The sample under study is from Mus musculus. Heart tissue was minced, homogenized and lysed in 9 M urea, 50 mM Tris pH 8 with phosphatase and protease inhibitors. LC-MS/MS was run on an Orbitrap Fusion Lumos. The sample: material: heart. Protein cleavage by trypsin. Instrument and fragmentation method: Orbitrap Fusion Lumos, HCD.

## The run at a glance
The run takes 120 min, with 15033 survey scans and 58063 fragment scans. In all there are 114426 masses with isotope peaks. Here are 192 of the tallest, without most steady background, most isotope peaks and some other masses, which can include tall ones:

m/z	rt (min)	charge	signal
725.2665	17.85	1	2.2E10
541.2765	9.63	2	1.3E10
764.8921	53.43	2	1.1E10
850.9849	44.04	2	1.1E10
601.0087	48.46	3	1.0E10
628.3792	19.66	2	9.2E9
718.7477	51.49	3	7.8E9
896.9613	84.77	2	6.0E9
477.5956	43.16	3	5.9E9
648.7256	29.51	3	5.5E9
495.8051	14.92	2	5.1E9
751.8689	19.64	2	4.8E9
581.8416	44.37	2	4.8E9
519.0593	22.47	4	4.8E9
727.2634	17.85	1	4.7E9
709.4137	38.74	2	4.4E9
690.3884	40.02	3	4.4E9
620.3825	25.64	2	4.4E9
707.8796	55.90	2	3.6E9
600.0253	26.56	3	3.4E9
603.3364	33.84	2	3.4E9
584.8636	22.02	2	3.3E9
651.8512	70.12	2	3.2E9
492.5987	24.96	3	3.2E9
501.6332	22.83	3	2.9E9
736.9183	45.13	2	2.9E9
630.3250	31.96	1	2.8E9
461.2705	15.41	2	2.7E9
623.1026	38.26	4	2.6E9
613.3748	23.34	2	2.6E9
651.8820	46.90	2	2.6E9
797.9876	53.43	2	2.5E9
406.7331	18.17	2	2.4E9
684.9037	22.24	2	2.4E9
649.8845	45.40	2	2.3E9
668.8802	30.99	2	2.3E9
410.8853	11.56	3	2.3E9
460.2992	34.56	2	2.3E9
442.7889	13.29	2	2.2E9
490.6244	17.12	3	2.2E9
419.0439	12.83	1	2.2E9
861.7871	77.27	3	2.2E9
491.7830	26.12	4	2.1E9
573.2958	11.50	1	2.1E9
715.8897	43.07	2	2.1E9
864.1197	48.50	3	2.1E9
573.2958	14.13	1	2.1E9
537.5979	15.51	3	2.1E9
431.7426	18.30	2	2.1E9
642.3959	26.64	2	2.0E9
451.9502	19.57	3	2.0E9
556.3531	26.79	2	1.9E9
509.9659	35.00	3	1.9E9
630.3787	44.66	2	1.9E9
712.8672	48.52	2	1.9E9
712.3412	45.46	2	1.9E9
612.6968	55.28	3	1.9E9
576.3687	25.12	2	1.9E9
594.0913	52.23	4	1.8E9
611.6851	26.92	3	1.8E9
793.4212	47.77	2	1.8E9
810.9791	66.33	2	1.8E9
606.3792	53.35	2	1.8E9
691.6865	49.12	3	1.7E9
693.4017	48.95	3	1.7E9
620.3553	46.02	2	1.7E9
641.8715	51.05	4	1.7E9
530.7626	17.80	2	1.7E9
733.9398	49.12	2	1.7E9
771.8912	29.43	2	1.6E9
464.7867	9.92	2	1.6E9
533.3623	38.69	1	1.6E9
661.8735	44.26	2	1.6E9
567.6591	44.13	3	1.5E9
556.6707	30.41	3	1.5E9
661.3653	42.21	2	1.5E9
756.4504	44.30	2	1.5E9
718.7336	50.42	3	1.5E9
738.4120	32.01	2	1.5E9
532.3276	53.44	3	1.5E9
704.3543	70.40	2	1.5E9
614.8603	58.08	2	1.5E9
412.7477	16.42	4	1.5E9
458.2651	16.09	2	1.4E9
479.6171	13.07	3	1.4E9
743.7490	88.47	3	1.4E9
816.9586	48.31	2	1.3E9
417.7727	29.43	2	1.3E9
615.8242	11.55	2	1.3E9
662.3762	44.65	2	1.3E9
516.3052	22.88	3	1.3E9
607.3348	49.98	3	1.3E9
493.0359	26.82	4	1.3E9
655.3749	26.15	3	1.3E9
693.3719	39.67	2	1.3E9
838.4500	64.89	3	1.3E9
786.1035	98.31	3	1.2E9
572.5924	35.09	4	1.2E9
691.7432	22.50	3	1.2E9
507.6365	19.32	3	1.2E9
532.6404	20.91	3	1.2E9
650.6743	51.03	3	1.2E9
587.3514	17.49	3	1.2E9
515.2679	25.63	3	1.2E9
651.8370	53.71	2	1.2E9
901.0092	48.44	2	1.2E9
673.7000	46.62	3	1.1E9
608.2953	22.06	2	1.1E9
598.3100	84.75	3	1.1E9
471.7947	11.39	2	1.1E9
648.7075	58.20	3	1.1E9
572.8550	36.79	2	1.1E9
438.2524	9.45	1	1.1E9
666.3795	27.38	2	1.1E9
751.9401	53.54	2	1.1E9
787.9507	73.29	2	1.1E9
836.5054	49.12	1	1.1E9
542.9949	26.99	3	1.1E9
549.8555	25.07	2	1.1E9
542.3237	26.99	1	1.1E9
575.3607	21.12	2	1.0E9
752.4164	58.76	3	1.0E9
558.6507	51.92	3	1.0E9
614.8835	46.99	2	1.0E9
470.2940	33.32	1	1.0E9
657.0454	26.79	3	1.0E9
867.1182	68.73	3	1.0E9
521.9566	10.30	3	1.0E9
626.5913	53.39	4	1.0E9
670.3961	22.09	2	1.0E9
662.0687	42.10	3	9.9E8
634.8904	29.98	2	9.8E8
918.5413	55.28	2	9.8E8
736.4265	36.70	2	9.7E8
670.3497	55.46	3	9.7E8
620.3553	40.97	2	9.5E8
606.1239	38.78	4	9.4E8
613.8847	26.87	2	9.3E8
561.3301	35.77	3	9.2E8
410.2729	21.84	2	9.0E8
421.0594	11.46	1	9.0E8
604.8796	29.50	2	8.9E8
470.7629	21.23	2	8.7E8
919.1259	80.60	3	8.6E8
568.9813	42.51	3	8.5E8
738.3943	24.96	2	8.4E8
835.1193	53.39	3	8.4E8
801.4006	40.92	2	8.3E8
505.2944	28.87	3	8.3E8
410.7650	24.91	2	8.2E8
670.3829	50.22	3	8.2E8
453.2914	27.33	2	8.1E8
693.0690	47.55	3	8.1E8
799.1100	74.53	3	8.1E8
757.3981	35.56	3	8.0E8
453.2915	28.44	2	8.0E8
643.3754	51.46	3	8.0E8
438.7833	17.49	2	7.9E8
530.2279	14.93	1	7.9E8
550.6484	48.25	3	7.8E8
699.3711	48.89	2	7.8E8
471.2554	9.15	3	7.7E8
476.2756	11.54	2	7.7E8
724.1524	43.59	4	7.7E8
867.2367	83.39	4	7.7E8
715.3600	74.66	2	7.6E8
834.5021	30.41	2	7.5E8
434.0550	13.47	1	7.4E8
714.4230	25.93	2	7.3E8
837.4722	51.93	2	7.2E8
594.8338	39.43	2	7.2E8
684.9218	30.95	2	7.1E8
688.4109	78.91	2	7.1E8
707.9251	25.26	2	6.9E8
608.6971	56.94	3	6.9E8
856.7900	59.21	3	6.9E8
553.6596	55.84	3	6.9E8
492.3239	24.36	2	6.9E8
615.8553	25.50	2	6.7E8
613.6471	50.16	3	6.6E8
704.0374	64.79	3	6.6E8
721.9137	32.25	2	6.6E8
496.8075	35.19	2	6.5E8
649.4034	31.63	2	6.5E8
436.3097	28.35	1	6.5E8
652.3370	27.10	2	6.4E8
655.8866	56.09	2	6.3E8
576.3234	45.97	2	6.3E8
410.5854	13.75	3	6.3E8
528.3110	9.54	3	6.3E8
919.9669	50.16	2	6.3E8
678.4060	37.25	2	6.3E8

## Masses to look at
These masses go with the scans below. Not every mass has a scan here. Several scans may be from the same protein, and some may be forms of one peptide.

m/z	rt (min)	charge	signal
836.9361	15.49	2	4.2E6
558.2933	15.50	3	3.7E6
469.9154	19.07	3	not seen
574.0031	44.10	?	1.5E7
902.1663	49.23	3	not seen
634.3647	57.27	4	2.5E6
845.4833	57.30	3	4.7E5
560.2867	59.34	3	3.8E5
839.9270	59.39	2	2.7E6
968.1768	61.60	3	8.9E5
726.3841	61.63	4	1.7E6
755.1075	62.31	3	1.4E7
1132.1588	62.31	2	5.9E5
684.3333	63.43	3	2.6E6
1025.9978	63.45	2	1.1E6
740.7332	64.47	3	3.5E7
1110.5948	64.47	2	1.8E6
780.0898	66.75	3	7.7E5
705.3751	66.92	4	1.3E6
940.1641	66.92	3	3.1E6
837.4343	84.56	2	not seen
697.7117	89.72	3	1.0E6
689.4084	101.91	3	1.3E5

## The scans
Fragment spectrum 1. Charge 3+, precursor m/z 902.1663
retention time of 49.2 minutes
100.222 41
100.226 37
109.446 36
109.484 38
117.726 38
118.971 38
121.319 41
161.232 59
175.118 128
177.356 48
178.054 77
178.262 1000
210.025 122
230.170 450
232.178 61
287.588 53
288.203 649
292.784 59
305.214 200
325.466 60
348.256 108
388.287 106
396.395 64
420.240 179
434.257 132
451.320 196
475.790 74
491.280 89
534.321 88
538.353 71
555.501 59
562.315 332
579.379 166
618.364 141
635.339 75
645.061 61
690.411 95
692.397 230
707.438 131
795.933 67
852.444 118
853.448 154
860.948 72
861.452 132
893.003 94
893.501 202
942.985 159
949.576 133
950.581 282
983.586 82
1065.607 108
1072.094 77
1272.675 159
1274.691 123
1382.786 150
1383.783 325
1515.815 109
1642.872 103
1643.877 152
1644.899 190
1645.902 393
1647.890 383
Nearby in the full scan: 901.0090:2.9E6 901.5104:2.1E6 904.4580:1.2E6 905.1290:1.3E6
Top hit: [TMTpro]-EGAPGK[TMTpro]SPEEMYIQQK[TMTpro]
Match confidence: 99%
Explained peaks:
ion	m/z
cleaved tag	305.214
b1	434.257
y1	451.320
b2	491.280
a3	534.321
b3	562.315
y2	579.379
b7 2+	618.364
y3-NH3	690.411
y3	707.438
b10 2+	795.933
b11-H2O 2+	852.444
b11 2+	861.452
b12 2+	942.985
y5	983.586
y13 2+	1072.094

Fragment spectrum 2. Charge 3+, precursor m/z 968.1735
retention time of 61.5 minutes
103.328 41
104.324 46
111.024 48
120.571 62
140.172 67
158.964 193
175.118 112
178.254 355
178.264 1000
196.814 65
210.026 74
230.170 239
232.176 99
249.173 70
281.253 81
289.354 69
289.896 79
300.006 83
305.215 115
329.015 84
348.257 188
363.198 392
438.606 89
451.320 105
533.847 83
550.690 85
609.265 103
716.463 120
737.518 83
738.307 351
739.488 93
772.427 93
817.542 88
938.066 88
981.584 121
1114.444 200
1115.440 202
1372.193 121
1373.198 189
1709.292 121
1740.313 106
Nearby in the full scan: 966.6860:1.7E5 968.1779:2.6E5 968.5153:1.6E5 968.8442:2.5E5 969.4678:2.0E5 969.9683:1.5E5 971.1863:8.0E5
Top hit: [TMTpro]-K[TMTpro]EDIFK[TMTpro]DNFDEMDTSR
Match confidence: 90%
Explained peaks:
ion	m/z
y1	175.118
cleaved tag	305.215
y3	363.198
y5	609.265
b1	737.518
y6	738.307
b3	981.584
y9	1114.444
y9 iso1	1115.440

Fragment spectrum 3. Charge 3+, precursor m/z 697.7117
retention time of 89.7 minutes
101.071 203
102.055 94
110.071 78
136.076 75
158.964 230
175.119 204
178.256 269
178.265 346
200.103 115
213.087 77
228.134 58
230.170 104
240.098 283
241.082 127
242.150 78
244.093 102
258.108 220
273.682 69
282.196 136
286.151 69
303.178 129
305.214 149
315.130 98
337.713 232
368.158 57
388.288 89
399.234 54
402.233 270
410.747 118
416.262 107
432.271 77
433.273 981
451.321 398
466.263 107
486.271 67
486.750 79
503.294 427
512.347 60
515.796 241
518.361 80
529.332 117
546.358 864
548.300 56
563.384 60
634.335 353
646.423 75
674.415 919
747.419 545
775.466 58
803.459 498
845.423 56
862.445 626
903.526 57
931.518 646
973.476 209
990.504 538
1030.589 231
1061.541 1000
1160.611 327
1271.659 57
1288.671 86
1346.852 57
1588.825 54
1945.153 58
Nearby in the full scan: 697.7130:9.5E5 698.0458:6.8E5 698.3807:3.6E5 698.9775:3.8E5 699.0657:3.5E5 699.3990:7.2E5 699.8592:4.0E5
Top hit: [TMTpro]-QLQEQVAQDLMSLQR
Match confidence: 99%
Explained peaks:
ion	m/z
imm Q	101.071
imm E	102.055
y1	175.119
internal AQ	200.103
internal QV	228.134
internal QE-H2O	240.098
internal LQ	242.150
internal QD	244.093
internal QE	258.108
y2-NH3	286.151
y2	303.178
cleaved tag	305.214
internal AQD	315.130
y3-NH3	399.234
y3	416.262
b1	433.273
y4-NH3	486.271
y8-H2O 2+	486.750
y4	503.294
a2	518.361
b2-NH3	529.332
b2	546.358
y5	634.335
a3	646.423
b3	674.415
y6	747.419
a4	775.466
b4	803.459
y7-NH3	845.423
y7	862.445
a5	903.526
b5	931.518
y8-NH3	973.476
y8	990.504
b6	1030.589
y9	1061.541
y10	1160.611
y11	1288.671
b11	1588.825

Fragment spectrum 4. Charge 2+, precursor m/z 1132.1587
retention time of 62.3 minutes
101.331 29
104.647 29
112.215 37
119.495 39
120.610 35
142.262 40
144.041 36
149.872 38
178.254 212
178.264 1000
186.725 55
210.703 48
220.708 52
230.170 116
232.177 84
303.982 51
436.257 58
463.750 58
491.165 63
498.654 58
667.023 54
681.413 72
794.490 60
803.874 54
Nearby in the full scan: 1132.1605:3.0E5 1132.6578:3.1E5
Top hit: [TMTpro]-MEETK[TMTpro]ELITEK[TMTpro]
Match confidence: 90%
Explained peaks:
ion	m/z
b1	436.257
y3	681.413
y4	794.490

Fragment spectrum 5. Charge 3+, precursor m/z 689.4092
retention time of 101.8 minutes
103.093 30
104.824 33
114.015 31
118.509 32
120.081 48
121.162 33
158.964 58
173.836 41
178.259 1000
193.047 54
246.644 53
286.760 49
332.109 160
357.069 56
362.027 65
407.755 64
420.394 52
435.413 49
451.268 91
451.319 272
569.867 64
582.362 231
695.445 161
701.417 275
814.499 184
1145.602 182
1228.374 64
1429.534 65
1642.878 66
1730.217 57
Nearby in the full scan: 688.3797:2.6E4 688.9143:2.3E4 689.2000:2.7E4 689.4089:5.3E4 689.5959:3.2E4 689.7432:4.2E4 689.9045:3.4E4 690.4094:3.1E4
Top hit: [TMTpro]-APEVLSEDILLMK[TMTpro]
Match confidence: 99%
Explained peaks:
ion	m/z
internal SED	332.109
y1	451.319
y2	582.362
y3	695.445
b4	701.417
b5	814.499
b8	1145.602

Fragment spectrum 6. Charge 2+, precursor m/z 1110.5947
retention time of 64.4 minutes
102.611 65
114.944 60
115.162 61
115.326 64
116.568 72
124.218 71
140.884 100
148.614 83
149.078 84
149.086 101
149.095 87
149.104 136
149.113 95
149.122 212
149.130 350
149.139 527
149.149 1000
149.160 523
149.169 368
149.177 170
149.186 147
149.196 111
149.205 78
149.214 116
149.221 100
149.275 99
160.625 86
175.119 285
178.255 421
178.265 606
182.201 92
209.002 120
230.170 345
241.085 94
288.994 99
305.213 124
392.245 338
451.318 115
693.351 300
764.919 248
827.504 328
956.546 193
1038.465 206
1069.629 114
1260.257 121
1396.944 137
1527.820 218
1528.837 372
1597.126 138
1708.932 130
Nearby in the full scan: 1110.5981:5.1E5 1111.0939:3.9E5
Top hit: [TMTpro]-SWDSEEILEGYK[TMTpro]R
Match confidence: 99%
Explained peaks:
ion	m/z
y1	175.119
cleaved tag	305.213
b1	392.245
b3	693.351
y4	827.504
y5	956.546
b6	1038.465
y6	1069.629
y10	1527.820
y10 iso1	1528.837

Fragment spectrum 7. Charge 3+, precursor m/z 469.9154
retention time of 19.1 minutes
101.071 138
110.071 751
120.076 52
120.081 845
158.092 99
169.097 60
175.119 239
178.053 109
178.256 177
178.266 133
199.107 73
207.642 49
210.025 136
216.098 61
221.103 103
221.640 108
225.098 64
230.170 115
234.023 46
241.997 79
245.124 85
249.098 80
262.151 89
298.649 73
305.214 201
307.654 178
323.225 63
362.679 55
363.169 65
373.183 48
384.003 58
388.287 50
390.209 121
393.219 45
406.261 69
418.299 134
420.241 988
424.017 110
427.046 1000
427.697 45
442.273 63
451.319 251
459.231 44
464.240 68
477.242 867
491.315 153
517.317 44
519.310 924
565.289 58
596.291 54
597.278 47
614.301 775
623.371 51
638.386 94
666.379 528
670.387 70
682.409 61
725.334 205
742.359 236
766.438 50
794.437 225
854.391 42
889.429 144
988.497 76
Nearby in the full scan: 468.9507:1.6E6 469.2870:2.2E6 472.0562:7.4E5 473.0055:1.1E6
Top hit: [TMTpro]-DVFQHSQSR
Match confidence: 99%
Explained peaks:
ion	m/z
imm Q	101.071
imm H	110.071
imm F	120.081
y1-NH3	158.092
y1	175.119
internal SQ	216.098
internal HS	225.098
y2-NH3	245.124
y2	262.151
y5-H2O 2+	298.649
cleaved tag	305.214
y5 2+	307.654
y6-H2O 2+	362.679
y6-NH3 2+	363.169
y3-NH3	373.183
y3	390.209
b1	420.241
y4-H2O	459.231
precursor-NH3 3+	464.240
y4	477.242
a2	491.315
b2	519.310
b7-NH3 2+	565.289
y5-H2O	596.291
y5-NH3	597.278
y5	614.301
a3	638.386
b3	666.379
y6-NH3	725.334
y6	742.359
a4	766.438
b4	794.437
y7	889.429
y8	988.497

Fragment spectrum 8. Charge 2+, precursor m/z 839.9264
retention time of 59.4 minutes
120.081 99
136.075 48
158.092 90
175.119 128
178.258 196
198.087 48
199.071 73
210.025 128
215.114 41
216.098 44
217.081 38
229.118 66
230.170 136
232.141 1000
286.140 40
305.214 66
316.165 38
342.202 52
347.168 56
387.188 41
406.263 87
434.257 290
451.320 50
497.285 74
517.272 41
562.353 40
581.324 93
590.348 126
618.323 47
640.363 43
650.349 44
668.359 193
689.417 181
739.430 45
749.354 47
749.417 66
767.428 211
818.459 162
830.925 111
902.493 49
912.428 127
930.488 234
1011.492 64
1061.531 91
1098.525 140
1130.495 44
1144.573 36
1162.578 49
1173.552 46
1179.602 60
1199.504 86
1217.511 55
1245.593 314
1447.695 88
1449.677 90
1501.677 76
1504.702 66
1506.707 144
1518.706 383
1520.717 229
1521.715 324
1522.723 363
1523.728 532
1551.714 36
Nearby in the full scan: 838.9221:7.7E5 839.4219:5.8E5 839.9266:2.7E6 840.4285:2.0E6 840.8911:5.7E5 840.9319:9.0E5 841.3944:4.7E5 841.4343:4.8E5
Top hit: [TMTpro]-EFSVYMTK[Acetyl]DGR
Match confidence: 90%
Explained peaks:
ion	m/z
imm F	120.081
imm Y	136.075
y1-NH3	158.092
y1	175.119
y2-NH3	215.114
y2	232.141
internal K[Acetyl]D	286.140
cleaved tag	305.214
y3	347.168
internal TK[Acetyl]D	387.188
a1	406.263
b1	434.257
y4	517.272
b2	581.324
y5	618.323
a3	640.363
b3-H2O	650.349
b3	668.359
a4	739.430
y6	749.354
b4-H2O	749.417
b4	767.428
precursor-H2O 2+	830.925
a5	902.493
y7	912.428
b5	930.488
y8	1011.492
b6	1061.531
y9	1098.525
b7-H2O	1144.573
b7	1162.578
y10	1245.593

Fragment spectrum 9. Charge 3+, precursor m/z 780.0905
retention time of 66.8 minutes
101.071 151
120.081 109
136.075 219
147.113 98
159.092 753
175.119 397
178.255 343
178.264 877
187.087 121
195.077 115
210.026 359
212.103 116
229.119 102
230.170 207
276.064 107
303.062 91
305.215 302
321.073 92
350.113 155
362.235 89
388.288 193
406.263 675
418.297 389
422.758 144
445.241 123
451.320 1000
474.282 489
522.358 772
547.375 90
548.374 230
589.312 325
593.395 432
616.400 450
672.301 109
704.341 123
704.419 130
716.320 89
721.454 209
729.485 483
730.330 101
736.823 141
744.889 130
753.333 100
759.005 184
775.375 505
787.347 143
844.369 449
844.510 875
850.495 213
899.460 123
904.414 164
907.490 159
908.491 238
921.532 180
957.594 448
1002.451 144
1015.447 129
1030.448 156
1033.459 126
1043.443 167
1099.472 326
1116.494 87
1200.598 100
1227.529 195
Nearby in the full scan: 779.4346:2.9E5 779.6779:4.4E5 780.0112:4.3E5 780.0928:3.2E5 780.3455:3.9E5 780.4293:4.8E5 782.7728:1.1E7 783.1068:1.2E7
Top hit: [TMTpro]-TPLIDLC[Carbamidomethyl]DGQAEQAAK[TMTpro]
Match confidence: 99%
Explained peaks:
ion	m/z
imm Q	101.071
cleaved tag	305.215
b1	406.263
y1	451.320
y2	522.358
y3	593.395
b3	616.400
y4	721.454
b4	729.485
b5	844.510
y5	850.495
y6	921.532
b6	957.594

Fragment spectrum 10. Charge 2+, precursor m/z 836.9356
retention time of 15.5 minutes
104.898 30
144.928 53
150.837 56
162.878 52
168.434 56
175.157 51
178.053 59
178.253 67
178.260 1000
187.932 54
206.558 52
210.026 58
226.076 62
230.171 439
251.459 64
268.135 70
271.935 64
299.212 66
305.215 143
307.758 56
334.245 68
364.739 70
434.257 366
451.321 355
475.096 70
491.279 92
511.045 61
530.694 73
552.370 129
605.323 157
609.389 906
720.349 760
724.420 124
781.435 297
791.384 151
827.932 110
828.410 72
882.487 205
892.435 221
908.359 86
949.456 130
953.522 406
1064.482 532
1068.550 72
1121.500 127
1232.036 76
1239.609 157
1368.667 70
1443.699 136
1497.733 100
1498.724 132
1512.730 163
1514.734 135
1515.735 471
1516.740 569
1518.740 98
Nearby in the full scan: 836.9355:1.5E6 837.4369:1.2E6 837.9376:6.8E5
Top hit: [TMTpro]-EGNDATGDGTK[TMTpro]
Match confidence: 99%
Explained peaks:
ion	m/z
cleaved tag	305.215
b1	434.257
y1	451.321
b2	491.279
y2	552.370
b3	605.323
y3	609.389
b4	720.349
y4	724.420
y5	781.435
b5	791.384
precursor-H2O 2+	827.932
y6	882.487
b6	892.435
b7	949.456
y7	953.522
b8	1064.482
y8	1068.550
b9	1121.500
y10	1239.609

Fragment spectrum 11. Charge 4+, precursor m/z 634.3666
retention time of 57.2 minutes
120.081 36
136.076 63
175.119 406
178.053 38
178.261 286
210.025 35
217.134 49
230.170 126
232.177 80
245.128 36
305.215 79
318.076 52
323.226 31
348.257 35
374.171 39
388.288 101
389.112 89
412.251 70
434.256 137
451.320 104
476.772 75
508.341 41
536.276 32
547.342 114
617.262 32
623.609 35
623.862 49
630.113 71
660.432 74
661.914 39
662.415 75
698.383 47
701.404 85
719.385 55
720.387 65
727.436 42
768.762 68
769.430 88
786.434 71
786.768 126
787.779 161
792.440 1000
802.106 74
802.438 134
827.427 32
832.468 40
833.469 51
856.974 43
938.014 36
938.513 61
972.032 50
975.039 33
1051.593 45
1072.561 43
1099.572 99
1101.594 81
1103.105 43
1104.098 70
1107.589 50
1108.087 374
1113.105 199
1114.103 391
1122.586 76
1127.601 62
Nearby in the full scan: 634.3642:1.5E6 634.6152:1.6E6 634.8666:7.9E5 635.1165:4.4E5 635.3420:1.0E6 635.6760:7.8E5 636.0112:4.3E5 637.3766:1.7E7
Top hit: [TMTpro]-ELITEK[TMTpro]MEETK[TMTpro]DR
Match confidence: 99%
Explained peaks:
ion	m/z
y1	175.119
cleaved tag	305.215
y4 2+	412.251
b1	434.256
y5 2+	476.772
b2	547.342
precursor-NH3 4+	630.113
b3	660.432
b6 2+	661.914
b7 2+	727.436
y10 2+	938.014
y10 2+ iso1	938.513

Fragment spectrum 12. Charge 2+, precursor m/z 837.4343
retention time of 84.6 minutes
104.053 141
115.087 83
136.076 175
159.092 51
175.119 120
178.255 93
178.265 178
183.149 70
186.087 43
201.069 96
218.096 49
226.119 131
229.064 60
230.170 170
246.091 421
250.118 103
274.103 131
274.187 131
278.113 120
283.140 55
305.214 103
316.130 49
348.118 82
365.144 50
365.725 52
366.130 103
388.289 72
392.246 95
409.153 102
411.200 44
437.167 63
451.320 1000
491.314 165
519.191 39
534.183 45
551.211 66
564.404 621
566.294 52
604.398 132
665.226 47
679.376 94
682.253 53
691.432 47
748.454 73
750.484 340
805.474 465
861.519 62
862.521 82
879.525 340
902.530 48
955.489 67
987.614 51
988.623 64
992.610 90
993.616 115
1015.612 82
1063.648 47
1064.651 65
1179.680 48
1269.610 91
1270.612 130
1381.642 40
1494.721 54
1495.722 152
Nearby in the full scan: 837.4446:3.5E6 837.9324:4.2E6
Top hit: MNYSDAIEWLK[TMTpro]
Match confidence: 99%
Explained peaks:
ion	m/z
imm M	104.053
imm Y	136.076
imm W	159.092
a2	218.096
b2-NH3	229.064
b2	246.091
internal NY-CO	250.118
internal SDA	274.103
internal NY	278.113
cleaved tag	305.214
internal EW	316.130
internal YSD-H2O	348.118
internal NYS	365.144
internal YSD	366.130
b3	409.153
internal YSDA	437.167
y1	451.320
y2	564.404
b6-NH3	665.226
b6	682.253
y3	750.484
y4-H2O	861.519
y4	879.525
y5	992.610
y6	1063.648

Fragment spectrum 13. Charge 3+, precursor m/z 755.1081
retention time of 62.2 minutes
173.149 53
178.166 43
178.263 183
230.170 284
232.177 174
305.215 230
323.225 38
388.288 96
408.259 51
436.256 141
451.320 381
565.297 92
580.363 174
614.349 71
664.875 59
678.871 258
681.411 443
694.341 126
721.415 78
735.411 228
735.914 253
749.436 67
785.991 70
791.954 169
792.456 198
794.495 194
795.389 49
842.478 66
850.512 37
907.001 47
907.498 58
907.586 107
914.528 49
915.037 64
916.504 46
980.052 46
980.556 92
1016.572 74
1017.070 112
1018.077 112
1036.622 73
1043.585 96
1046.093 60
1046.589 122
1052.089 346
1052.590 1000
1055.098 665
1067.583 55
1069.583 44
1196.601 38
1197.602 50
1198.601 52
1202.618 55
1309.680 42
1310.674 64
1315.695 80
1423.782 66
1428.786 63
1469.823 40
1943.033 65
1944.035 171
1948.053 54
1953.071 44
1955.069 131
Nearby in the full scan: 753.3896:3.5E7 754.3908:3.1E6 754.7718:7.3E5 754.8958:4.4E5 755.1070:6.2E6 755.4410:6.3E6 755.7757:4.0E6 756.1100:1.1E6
The same neutral mass as scan 4, at another charge and at about the same time. Recurring here: that scan's b1, y3 and y4.
Top hit: [TMTpro]-MEETK[TMTpro]ELITEK[TMTpro]
Match confidence: 99%
Explained peaks:
ion	m/z
cleaved tag	305.215
a1	408.259
b1	436.256
y1	451.320
b2	565.297
y2	580.363
b5 2+	614.349
b6 2+	678.871
y3	681.411
b3	694.341
b7 2+	735.411
b7 2+ iso1	735.914
precursor-NH3 3+	749.436
b8 2+	791.954
b8 2+ iso1	792.456
y4	794.495
b4	795.389
b9 2+	842.478
b10 2+	907.001
b10 2+ iso1	907.498
y5	907.586
y10 2+	914.528
y10 2+ iso1	915.037
y6	1036.622
b7	1469.823

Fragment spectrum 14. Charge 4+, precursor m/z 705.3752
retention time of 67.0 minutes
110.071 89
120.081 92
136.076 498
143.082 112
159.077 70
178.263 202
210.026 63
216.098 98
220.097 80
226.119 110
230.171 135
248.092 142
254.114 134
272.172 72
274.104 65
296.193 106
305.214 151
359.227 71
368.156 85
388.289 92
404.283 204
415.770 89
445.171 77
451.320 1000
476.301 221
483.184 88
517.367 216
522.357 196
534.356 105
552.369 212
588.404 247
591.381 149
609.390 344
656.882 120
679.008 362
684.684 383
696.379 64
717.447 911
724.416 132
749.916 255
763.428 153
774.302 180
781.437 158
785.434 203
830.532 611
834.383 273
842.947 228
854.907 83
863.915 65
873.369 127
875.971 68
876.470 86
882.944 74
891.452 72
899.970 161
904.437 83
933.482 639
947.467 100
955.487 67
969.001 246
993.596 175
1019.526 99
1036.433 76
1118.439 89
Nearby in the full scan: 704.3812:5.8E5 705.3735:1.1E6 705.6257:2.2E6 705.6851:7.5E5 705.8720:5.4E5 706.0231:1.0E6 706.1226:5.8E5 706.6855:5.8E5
Against scan 10, this peptide measures about 1145.62 Da heavier. Recurring here: that scan's y1, y2, y3, y4 and y5.
Top hit: [TMTpro]-VLAELYVSDREGNDATGDGTK[TMTpro]
Match confidence: 99%
Explained peaks:
ion	m/z
imm Y	136.076
internal TG	159.077
internal TGD	274.104
y3-H2O 2+	296.193
cleaved tag	305.214
b1	404.283
y1	451.320
b2	517.367
y2-H2O	534.356
y2	552.369
b3	588.404
y3-H2O	591.381
y3	609.390
b4	717.447
y4	724.416
y5-H2O	763.428
y5	781.437
b5	830.532
y14-H2O 2+	854.907
y14 2+	863.915
b13 2+	875.971
b13 2+ iso1	876.470
y15-H2O 2+	904.437
b14 2+	933.482
b15 2+	969.001
b6	993.596
b16 2+	1019.526

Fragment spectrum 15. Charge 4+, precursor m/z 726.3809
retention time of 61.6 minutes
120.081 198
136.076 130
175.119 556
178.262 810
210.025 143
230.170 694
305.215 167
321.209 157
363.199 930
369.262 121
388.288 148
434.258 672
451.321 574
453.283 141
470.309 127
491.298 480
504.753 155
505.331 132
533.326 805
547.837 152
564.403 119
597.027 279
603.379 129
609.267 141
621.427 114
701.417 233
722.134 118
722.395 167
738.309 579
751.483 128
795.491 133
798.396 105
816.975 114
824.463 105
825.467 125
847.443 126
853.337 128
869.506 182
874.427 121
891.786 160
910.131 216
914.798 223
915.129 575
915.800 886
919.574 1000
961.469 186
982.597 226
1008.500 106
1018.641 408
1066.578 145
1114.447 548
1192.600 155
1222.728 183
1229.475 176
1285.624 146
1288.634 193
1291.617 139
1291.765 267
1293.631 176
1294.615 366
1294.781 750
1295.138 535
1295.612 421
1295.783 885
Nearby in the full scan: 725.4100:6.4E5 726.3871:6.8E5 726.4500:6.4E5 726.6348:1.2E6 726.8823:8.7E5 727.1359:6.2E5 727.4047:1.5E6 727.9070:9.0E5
The same neutral mass as scan 2, in a different charge state and at about the same time. Shared peaks include that scan's y1, y3, y5, y6 and y9.
Top hit: [TMTpro]-K[TMTpro]EDIFK[TMTpro]DNFDEMDTSR
Match confidence: 99%
Explained peaks:
ion	m/z
imm F	120.081
y1	175.119
cleaved tag	305.215
y3	363.199
b1 2+	369.262
b3 2+	491.298
b4 2+	547.837
b7 3+	597.027
y5	609.267
y6	738.309
b13 3+	847.443
y7	853.337
b15 3+	910.131
y13 2+	961.469
y9	1114.447
y10	1229.475

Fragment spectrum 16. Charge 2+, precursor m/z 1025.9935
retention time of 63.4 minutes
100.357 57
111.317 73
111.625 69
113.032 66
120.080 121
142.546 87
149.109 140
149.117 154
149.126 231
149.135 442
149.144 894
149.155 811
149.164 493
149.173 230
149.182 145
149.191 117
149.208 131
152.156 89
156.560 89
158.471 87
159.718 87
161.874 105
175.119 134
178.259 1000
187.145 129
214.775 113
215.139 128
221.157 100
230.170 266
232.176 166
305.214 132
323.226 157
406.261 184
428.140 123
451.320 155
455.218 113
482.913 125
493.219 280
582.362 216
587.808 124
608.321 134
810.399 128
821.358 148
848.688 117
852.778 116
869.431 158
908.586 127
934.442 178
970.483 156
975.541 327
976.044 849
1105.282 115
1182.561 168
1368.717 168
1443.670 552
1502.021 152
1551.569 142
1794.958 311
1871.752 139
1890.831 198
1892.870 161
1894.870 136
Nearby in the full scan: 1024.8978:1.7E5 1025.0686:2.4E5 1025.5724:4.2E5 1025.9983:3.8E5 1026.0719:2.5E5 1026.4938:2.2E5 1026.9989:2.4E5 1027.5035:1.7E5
Top hit: [TMTpro]-TSDFNTFLAQEGC[Carbamidomethyl]TR
Match confidence: 99%
Explained peaks:
ion	m/z
imm F	120.080
y1	175.119
cleaved tag	305.214
b1	406.261
y4	493.219
b3	608.321
y7	821.358
b5	869.431
y8	934.442
b6	970.483
y10	1182.561
y12	1443.670

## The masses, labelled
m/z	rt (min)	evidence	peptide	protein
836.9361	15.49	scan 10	[TMTpro]-EGNDATGDGTK[TMTpro]	Nars1
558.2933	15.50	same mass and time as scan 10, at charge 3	[TMTpro]-EGNDATGDGTK[TMTpro]	Nars1
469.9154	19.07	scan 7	[TMTpro]-DVFQHSQSR	FAM120A
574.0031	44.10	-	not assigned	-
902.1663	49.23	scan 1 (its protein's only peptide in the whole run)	[TMTpro]-EGAPGK[TMTpro]SPEEMYIQQK[TMTpro]	Ctnnbip1 (rests on one peptide)
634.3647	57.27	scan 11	[TMTpro]-ELITEK[TMTpro]MEETK[TMTpro]DR	Fam210a
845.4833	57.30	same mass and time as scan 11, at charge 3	[TMTpro]-ELITEK[TMTpro]MEETK[TMTpro]DR	Fam210a
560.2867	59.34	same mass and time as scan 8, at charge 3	[TMTpro]-EFSVYMTK[Acetyl]DGR	Got2
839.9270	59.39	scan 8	[TMTpro]-EFSVYMTK[Acetyl]DGR	Got2
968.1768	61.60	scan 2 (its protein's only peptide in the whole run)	[TMTpro]-K[TMTpro]EDIFK[TMTpro]DNFDEMDTSR	Tubg1 (rests on one peptide)
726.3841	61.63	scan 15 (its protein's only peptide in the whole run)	[TMTpro]-K[TMTpro]EDIFK[TMTpro]DNFDEMDTSR	Tubg1 (rests on one peptide)
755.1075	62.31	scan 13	[TMTpro]-MEETK[TMTpro]ELITEK[TMTpro]	Fam210a
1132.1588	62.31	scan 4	[TMTpro]-MEETK[TMTpro]ELITEK[TMTpro]	Fam210a
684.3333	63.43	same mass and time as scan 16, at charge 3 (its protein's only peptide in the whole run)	[TMTpro]-TSDFNTFLAQEGC[Carbamidomethyl]TR	Chordc1 (rests on one peptide)
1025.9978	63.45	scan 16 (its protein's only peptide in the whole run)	[TMTpro]-TSDFNTFLAQEGC[Carbamidomethyl]TR	Chordc1 (rests on one peptide)
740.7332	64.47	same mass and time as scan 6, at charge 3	[TMTpro]-SWDSEEILEGYK[TMTpro]R	Nars1
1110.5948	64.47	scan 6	[TMTpro]-SWDSEEILEGYK[TMTpro]R	Nars1
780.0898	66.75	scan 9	[TMTpro]-TPLIDLC[Carbamidomethyl]DGQAEQAAK[TMTpro]	FAM120A
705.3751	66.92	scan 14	[TMTpro]-VLAELYVSDREGNDATGDGTK[TMTpro]	Nars1
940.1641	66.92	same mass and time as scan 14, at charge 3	[TMTpro]-VLAELYVSDREGNDATGDGTK[TMTpro]	Nars1
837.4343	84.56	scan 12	MNYSDAIEWLK[TMTpro]	Nars1
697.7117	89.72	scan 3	[TMTpro]-QLQEQVAQDLMSLQR	Syne2
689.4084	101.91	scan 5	[TMTpro]-APEVLSEDILLMK[TMTpro]	Syne2

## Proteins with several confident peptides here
- Scans 3 and 5: 2 peptides of Nesprin-2 (Syne2, Q6ZWQ0). These scans cover residues 1349-1361 and 6740-6754 of its 6874 residues.
- Scans 4, 11 and 13: 2 peptides of Protein FAM210A (Fam210a, Q8BGY7). These scans cover residues 237-254 of its 273 residues.
- Scans 6, 10, 12 and 14: 4 peptides of Asparagine--tRNA ligase, cytoplasmic (Nars1, Q8BP47). These scans cover residues 13-33, 402-412 and 490-502 of its 559 residues.
- Scans 7 and 9: 2 peptides of Constitutive coactivator of PPAR-gamma-like protein 1 (FAM120A, Q6A0A9). These scans cover residues 305-313 and 817-832 of its 1112 residues.